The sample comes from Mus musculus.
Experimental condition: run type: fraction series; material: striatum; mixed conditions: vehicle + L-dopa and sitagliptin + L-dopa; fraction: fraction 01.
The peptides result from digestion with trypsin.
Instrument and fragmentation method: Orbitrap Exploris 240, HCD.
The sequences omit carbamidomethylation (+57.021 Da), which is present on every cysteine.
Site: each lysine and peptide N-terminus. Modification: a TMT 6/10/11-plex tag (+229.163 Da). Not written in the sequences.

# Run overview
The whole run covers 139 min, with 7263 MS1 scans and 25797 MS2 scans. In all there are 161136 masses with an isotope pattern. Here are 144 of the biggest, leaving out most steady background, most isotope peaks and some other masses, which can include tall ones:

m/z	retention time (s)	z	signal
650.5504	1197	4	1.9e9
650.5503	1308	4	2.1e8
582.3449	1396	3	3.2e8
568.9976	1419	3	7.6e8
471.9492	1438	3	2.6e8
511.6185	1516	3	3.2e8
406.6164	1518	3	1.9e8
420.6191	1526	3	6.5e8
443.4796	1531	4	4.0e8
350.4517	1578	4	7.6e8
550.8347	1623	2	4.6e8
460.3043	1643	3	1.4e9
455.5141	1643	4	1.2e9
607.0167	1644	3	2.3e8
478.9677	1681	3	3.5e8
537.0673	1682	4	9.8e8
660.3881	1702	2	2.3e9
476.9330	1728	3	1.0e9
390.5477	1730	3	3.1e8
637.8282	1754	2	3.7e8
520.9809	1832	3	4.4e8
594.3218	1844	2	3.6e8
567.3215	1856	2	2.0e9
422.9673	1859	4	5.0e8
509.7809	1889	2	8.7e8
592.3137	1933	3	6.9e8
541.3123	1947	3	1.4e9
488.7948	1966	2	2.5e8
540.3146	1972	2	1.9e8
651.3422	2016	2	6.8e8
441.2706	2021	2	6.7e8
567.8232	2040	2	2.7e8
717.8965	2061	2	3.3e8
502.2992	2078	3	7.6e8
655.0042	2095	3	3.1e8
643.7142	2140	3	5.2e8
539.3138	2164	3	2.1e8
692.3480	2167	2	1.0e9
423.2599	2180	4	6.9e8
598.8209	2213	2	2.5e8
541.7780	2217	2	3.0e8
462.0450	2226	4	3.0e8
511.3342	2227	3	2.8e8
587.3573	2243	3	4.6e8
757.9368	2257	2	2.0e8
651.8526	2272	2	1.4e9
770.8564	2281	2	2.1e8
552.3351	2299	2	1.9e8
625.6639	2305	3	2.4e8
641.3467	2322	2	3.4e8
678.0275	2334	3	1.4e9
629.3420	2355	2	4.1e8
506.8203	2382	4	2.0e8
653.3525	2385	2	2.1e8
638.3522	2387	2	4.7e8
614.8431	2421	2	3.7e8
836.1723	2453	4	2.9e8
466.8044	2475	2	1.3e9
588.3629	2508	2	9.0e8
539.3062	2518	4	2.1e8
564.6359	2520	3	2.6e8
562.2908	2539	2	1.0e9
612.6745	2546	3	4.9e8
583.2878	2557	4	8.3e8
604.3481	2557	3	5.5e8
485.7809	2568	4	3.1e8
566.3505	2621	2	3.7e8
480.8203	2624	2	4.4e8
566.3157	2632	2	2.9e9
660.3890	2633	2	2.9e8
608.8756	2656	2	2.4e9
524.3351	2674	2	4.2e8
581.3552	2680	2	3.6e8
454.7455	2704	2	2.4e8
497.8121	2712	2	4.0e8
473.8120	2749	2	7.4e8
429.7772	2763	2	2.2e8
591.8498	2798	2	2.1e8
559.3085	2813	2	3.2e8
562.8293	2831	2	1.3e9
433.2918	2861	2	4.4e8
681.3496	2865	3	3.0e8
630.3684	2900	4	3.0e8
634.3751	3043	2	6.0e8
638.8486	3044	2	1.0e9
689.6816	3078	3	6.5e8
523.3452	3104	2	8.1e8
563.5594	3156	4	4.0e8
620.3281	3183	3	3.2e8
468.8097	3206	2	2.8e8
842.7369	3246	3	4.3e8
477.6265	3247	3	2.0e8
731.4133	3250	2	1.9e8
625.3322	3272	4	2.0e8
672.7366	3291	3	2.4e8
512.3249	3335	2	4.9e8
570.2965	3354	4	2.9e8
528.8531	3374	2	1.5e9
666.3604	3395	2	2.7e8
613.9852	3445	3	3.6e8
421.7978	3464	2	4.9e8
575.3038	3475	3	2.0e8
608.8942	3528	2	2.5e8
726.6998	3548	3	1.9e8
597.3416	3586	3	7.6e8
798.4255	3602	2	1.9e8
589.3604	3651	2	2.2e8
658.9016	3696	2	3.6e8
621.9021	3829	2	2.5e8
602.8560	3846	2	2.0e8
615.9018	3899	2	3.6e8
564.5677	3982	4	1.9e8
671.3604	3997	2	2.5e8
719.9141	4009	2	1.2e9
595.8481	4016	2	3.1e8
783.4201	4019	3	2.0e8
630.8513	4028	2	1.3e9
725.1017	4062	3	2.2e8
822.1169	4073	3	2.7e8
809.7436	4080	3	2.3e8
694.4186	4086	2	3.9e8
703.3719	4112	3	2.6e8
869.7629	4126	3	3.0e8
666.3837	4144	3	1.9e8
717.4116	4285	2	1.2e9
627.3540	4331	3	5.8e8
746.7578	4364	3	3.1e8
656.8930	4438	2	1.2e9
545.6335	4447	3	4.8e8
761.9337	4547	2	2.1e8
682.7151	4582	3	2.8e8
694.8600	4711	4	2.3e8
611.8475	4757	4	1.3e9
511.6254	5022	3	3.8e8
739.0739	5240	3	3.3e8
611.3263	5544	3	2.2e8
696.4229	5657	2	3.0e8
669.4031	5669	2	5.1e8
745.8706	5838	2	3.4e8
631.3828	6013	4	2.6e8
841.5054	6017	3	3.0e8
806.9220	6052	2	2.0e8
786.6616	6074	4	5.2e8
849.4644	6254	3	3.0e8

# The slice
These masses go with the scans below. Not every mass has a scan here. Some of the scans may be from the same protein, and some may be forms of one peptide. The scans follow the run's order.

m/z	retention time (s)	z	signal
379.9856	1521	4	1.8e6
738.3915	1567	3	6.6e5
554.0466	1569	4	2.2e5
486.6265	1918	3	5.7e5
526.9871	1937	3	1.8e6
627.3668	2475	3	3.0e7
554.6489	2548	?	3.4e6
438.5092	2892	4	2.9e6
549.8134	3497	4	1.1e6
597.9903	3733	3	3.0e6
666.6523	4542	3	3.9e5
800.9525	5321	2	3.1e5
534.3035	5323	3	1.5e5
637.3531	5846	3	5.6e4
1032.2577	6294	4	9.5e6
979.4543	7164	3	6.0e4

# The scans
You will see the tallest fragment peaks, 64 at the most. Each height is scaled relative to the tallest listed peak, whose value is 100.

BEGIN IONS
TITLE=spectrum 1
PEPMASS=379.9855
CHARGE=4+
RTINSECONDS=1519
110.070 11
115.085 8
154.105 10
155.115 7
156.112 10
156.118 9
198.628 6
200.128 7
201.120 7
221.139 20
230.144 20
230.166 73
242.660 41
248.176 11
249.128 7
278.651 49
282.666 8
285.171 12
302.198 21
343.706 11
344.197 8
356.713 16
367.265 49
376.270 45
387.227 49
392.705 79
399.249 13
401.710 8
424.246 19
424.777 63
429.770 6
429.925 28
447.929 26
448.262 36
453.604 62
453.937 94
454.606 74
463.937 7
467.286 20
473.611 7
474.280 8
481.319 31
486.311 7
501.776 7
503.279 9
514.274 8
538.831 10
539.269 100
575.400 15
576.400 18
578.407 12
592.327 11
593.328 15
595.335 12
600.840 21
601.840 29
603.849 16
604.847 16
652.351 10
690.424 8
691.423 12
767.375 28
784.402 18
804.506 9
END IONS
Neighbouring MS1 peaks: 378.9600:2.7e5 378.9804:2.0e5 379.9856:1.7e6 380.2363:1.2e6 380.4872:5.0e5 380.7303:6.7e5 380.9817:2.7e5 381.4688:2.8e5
Top candidate: NPDEVKK (very low, 35%); else NPAQGSKK (very low, 25%)
More than one peptide fits the precursor and some of the fragments.
Fragment annotation (best match): 230.166 [whole tag], 367.265 [y2++], 376.270 [y1], 481.319 [y4++], 538.831 [y5++]

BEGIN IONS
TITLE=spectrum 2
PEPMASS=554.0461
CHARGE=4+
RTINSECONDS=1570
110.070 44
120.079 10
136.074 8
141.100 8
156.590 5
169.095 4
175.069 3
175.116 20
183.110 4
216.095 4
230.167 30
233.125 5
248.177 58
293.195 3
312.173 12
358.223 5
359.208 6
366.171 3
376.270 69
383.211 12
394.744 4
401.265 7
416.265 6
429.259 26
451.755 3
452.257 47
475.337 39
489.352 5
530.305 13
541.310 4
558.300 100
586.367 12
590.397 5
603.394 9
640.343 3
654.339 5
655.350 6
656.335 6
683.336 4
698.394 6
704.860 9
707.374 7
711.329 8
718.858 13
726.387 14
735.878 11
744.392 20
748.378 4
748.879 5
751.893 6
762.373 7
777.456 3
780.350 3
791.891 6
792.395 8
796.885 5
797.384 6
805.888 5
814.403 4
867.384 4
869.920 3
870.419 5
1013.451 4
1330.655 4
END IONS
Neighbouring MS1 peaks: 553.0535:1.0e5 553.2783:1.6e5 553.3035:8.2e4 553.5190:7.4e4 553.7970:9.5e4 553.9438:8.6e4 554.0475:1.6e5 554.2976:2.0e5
Top candidate: AGAEPAPERQAESSQVK (high, 99%)
Fragment annotation: 141.100 [internal-PA-CO], 169.095 [internal-PA], 175.069 [internal-SS], 216.095 [internal-SQ], 230.167 [whole tag], 358.223 [b2], 376.270 [y1], 401.265 [a3], 429.259 [b3], 475.337 [y2], 530.305 [a4], 558.300 [b4], 586.367 [y3-NH3], 603.394 [y3], 654.339 [b11++], 655.350 [b5], 698.394 [a6], 711.329 [internal-PERQAE], 718.858 [b12++], 726.387 [b6], 735.878 [y11-NH3++], 744.392 [y11++], 762.373 [b13++], 777.456 [y5], 796.885 [b14-H2O++], 797.384 [b14-NH3++], 805.888 [b14++], 869.920 [b15++], 870.419 [b15++ 13C]

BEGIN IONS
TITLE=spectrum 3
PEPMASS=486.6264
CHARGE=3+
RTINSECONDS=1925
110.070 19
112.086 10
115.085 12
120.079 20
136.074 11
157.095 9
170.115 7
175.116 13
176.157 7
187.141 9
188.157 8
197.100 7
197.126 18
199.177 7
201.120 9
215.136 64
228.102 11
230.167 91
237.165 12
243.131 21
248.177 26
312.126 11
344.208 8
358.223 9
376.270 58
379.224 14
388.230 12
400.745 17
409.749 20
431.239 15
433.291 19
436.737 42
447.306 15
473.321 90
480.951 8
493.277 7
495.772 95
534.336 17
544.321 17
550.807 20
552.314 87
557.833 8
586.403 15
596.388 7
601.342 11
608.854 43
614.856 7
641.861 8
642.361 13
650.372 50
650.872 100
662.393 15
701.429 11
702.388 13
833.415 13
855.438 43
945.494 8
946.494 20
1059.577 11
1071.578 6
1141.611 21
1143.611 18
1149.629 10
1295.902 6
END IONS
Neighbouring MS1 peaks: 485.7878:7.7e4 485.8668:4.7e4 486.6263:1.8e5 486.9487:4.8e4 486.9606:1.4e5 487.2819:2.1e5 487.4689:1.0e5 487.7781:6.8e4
Top candidate: NSIGRDIPK (high, 99%)
Fragment annotation: 112.086 [imm(R-NH3)], 230.167 [whole tag], 237.165 [y2++], 344.208 [b1], 376.270 [y1], 379.224 [b5++], 431.239 [b2], 436.737 [b6++], 473.321 [y2], 480.951 [prec-NH3+++], 493.277 [b7++], 544.321 [b3], 557.833 [y8++], 586.403 [y3], 601.342 [b4], 701.429 [y4], 855.438 [b6-NH3]

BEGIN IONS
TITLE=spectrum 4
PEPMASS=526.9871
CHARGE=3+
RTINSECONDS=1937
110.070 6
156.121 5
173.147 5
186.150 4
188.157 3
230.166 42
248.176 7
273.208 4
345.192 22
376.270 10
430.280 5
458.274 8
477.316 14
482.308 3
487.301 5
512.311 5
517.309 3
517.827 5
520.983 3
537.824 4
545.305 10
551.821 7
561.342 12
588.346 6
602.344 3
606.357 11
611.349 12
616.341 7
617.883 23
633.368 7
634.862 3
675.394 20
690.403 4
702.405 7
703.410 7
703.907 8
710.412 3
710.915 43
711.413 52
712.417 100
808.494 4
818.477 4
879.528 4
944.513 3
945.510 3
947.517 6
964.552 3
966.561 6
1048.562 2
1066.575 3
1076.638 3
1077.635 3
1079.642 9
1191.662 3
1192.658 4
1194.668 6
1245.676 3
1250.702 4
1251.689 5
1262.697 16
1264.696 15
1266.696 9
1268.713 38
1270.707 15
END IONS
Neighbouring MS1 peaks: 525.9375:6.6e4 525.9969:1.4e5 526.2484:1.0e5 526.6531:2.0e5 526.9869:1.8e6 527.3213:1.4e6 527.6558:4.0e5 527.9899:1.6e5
Top candidate: DLSAKETK (high, 99%)
Fragment annotation: 230.166 [whole tag], 345.192 [b1], 376.270 [y1], 430.280 [a2], 458.274 [b2], 477.316 [y2], 482.308 [y4++], 487.301 [b5++], 517.309 [a3], 517.827 [y5++], 520.983 [prec-H2O+++], 545.305 [b3], 551.821 [b6++], 561.342 [y6++], 588.346 [y3-H2O], 602.344 [b7++], 606.357 [y3], 616.341 [b4], 617.883 [y7++]

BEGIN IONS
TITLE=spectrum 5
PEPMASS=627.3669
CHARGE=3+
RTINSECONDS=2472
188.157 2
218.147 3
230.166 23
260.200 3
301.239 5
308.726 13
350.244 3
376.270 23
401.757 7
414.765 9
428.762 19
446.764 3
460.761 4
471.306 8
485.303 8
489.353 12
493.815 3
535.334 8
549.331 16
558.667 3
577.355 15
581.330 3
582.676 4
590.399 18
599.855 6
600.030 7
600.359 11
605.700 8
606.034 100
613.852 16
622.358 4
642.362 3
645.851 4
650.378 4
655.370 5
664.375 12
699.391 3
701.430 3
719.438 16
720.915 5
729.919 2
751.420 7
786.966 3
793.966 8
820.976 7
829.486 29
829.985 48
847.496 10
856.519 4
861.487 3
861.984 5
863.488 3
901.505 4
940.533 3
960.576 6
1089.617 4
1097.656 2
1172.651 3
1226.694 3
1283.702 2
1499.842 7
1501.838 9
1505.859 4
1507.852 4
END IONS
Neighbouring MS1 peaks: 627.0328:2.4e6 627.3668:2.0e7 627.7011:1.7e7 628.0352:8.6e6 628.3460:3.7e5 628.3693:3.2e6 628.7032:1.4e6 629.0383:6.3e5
Top candidate: GKM(ox)ELQETIK (high, 99%)
Fragment annotation: 230.166 [whole tag], 376.270 [y1], 460.761 [b4++], 489.353 [y2], 581.330 [b6++], 590.399 [y3], 606.034 [prec-CH4SO+++], 645.851 [b7++], 701.430 [y4-H2O], 719.438 [y4], 829.486 [y5-H2O], 847.496 [y5], 856.519 [b4-CH4SO], 960.576 [y6], 1089.617 [y7], 1097.656 [b6-CH4SO], 1172.651 [y8-CH4SO], 1226.694 [b7-CH4SO]

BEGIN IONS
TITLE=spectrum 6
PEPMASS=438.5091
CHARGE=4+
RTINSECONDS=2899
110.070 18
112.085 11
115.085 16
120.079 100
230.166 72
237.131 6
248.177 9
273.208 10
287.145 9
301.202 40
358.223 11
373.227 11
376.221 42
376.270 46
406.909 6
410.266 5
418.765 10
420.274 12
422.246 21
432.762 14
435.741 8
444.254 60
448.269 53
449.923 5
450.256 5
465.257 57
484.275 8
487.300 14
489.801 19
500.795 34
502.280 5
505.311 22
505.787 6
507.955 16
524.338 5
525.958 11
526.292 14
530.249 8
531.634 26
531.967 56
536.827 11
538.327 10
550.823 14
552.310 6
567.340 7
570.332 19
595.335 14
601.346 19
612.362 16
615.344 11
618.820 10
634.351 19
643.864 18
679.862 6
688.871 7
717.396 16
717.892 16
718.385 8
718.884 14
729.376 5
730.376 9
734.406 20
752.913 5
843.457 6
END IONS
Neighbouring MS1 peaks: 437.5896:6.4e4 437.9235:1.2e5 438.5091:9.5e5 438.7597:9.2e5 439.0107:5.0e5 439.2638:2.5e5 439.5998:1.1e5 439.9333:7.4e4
Top candidate: AFFRLPREEK (high, 99%)
Fragment annotation: 112.085 [imm(R-NH3)], 120.079 [imm(F)], 230.166 [whole tag], 273.208 [a1], 301.202 [b1], 373.227 [b7+++], 376.221 [b4++], 376.270 [y1], 420.274 [a2], 432.762 [b5++], 435.741 [y5-NH3++], 444.254 [y5++], 448.269 [b2], 484.275 [y9+++], 487.300 [y2-H2O], 500.795 [y6++], 505.311 [y2], 550.823 [b7-NH3++], 567.340 [a3], 570.332 [y7-NH3++], 595.335 [b3], 615.344 [b8-NH3++], 634.351 [y3], 643.864 [y8-NH3++], 679.862 [b9-NH3++], 717.396 [y9-NH3++], 717.892 [y9-NH3++ 13C], 734.406 [b4-NH3]

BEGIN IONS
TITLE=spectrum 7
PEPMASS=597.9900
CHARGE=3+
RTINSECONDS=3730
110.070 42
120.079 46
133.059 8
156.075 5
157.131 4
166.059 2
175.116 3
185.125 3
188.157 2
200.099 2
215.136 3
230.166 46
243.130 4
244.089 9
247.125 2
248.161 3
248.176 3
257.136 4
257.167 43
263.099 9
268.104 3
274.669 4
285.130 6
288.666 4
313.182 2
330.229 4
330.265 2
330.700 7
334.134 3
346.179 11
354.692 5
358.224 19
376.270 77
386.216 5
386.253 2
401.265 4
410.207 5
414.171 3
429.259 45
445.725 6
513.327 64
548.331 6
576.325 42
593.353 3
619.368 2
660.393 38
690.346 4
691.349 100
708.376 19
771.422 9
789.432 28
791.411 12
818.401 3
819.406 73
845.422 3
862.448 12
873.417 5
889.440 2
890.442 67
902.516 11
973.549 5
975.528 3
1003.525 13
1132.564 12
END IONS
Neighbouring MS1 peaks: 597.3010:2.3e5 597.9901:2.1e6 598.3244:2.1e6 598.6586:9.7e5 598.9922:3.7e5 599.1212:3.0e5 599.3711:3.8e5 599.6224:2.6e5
Top candidate: QAFDQALEFHK (high, 99%)
Fragment annotation: 110.070 [imm(H)], 120.079 [imm(F)], 157.131 [internal-AL-CO], 185.125 [internal-AL], 200.099 [internal-QA], 215.136 [internal-LE-CO], 230.166 [whole tag], 243.130 [internal-LE], 244.089 [internal-DQ], 257.136 [internal-FH-CO], 257.167 [y2++], 263.099 [internal-FD], 285.130 [internal-FH], 313.182 [internal-QAL], 330.229 [a1], 330.700 [y3++], 334.134 [internal-AFD], 358.224 [b1], 376.270 [y1], 386.216 [y4-H2O++], 401.265 [a2], 414.171 [internal-EFH], 429.259 [b2], 513.327 [y2], 548.331 [a3], 576.325 [b3], 660.393 [y3], 691.349 [b4], 771.422 [y4-H2O], 789.432 [y4], 791.411 [a5], 819.406 [b5], 862.448 [a6], 873.417 [b6-NH3], 890.442 [b6], 902.516 [y5], 973.549 [y6], 975.528 [a7], 1003.525 [b7], 1132.564 [b8]

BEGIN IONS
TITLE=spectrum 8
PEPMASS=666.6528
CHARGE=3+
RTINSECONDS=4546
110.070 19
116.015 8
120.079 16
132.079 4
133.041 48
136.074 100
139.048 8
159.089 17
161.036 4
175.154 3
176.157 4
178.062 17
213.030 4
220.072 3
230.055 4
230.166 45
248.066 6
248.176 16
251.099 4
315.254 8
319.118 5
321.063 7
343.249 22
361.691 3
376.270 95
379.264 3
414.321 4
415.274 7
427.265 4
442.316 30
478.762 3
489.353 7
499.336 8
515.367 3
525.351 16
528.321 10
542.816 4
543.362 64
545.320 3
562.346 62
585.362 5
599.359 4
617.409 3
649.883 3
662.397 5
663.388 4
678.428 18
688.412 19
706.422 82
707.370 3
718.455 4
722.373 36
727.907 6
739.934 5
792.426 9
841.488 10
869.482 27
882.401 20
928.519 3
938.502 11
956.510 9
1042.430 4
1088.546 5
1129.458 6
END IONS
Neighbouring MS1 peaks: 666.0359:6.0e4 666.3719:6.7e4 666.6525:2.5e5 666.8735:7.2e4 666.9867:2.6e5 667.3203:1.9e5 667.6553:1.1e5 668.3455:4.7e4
Top candidate: LVTYYSCCCWK (high, 99%)
Fragment annotation: 133.041 [imm(C(cam))], 136.074 [imm(Y)], 159.089 [imm(W)], 220.072 [internal-SC-CO], 230.055 [internal-SC-H2O], 230.166 [whole tag], 248.066 [internal-SC], 251.099 [internal-YS], 315.254 [a1], 321.063 [internal-CC], 343.249 [b1], 361.691 [y3++], 376.270 [y1], 414.321 [a2], 442.316 [b2], 515.367 [a3], 525.351 [b3-H2O], 543.362 [b3], 545.320 [y2-NH3], 562.346 [y2], 678.428 [a4], 688.412 [b4-H2O], 706.422 [b4], 722.373 [y3], 841.488 [a5], 869.482 [b5], 882.401 [y4], 928.519 [a6], 938.502 [b6-H2O], 956.510 [b6], 1042.430 [y5], 1129.458 [y6]

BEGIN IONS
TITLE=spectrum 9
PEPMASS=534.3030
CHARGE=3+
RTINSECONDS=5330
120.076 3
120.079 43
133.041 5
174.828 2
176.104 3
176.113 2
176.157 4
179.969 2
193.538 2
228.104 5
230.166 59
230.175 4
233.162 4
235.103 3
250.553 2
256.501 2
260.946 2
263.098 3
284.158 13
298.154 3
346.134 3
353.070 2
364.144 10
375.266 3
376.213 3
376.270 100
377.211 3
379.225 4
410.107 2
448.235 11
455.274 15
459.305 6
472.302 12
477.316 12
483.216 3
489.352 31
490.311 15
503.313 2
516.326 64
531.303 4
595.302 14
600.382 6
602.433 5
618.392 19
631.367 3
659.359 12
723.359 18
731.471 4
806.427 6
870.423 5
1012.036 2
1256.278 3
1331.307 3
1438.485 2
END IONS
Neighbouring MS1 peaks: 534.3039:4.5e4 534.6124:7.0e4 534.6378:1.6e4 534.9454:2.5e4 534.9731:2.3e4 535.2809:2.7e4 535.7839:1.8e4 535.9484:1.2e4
Top candidate: M(ox)AFQFIELK (high, 99%)
Fragment annotation: 120.079 [imm(F)], 230.166 [whole tag], 376.270 [y1], 448.235 [b2], 489.352 [y2], 531.303 [b3-CH4SO], 595.302 [b3], 600.382 [y3-H2O], 618.392 [y3], 659.359 [b4-CH4SO], 723.359 [b4], 731.471 [y4], 806.427 [b5-CH4SO], 870.423 [b5]

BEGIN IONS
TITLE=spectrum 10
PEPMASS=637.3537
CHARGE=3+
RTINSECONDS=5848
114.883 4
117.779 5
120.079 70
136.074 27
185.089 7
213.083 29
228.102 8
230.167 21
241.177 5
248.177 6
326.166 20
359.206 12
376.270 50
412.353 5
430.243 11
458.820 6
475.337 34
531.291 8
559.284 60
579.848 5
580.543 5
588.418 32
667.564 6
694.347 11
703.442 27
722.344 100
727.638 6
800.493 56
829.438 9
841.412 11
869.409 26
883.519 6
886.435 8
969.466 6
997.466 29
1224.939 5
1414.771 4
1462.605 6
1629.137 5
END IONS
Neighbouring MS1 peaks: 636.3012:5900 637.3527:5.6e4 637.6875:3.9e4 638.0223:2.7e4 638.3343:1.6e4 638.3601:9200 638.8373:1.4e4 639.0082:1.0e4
Top candidate: EAEYFQLPDLVK (high, 99%)
Fragment annotation: 120.079 [imm(F)], 136.074 [imm(Y)], 185.089 [internal-PD-CO], 213.083 [internal-PD], 230.167 [whole tag], 326.166 [internal-LPD], 359.206 [b1], 376.270 [y1], 430.243 [b2], 475.337 [y2], 531.291 [a3], 559.284 [b3], 588.418 [y3], 694.347 [a4], 703.442 [y4], 722.344 [b4], 800.493 [y5], 841.412 [a5], 869.409 [b5], 969.466 [a6], 997.466 [b6]

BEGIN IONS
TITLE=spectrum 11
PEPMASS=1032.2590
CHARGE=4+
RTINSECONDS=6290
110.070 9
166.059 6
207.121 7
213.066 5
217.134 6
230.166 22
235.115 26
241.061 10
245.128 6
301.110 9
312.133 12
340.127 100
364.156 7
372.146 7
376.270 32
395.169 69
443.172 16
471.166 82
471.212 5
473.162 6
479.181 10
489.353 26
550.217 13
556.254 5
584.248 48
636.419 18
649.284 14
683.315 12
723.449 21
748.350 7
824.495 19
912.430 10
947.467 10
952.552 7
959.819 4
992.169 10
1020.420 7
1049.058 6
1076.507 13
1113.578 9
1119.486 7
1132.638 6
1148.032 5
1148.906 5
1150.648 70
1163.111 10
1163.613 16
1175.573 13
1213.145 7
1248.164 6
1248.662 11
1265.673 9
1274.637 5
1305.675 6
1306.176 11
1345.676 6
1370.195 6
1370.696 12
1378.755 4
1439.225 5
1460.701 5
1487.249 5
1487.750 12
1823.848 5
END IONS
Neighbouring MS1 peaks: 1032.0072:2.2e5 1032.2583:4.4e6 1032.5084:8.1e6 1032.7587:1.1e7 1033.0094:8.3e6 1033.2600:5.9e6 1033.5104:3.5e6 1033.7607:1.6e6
Top candidate: not identified

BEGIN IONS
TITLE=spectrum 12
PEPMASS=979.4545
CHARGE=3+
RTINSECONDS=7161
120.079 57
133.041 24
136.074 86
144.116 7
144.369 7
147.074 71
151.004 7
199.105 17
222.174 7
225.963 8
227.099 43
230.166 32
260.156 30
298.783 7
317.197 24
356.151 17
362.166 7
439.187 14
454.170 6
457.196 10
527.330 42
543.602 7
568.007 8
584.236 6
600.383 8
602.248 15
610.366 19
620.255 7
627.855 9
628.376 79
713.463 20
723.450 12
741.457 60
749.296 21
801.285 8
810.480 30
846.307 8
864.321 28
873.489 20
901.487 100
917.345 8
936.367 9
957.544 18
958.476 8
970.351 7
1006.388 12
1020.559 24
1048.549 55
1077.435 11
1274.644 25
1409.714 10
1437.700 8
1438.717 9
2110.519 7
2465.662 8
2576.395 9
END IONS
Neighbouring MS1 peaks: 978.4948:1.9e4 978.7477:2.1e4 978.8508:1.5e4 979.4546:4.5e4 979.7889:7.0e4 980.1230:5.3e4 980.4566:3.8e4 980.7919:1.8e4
Top candidate: SPLTICFPEYPGSNTYEDAAAYIQ (fairly high, 90%)
Fragment annotation: 120.079 [imm(F)], 133.041 [imm(C(cam))], 136.074 [imm(Y)], 147.074 [y1], 199.105 [internal-PE-CO], 227.099 [internal-PE], 230.166 [whole tag], 260.156 [y2], 317.197 [b1], 356.151 [internal-PGSN], 457.196 [internal-PGSNT], 527.330 [b3], 600.383 [a4], 610.366 [b4-H2O], 620.255 [internal-PGSNTY], 628.376 [b4], 713.463 [a5], 723.450 [b5-H2O], 741.457 [b5], 873.489 [a6], 901.487 [b6], 1020.559 [a7], 1048.549 [b7], 1274.644 [b9], 1409.714 [a10], 1437.700 [b10]

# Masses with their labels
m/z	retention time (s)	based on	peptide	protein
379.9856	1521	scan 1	NPDEVKK (only a guess)	Pvalb, if the peptide is right
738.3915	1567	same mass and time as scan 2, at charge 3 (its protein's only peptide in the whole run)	AGAEPAPERQAESSQVK	Kininogen, LMW (Q7M084) (rests on one peptide)
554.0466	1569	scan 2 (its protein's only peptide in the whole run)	AGAEPAPERQAESSQVK	Kininogen, LMW (Q7M084) (rests on one peptide)
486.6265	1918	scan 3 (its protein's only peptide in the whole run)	NSIGRDIPK	Mrpl1 (rests on one peptide)
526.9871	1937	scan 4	DLSAKETK	Pvalb
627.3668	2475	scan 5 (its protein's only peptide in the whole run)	GKM(ox)ELQETIK	Ndufa6 (rests on one peptide)
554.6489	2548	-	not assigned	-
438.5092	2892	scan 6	AFFRLPREEK	Tbc1d8
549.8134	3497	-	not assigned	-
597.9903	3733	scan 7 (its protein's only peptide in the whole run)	QAFDQALEFHK	Arid4b (rests on one peptide)
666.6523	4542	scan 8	LVTYYSCCCWK	Tbc1d8
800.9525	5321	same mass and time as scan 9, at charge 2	M(ox)AFQFIELK	Tbc1d8
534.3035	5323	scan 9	M(ox)AFQFIELK	Tbc1d8
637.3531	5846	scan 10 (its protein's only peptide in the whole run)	EAEYFQLPDLVK	Kctd16 (rests on one peptide)
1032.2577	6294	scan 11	not assigned	-
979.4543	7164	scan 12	SPLTICFPEYPGSNTYEDAAAYIQ	Gnao1

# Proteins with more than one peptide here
- Scans 6, 8 and 9: 3 peptides of TBC1 domain family member 8 (Tbc1d8, Q9Z1A9). These scans cover residues 159-169, 289-298 and 370-378 of its 1134 residues.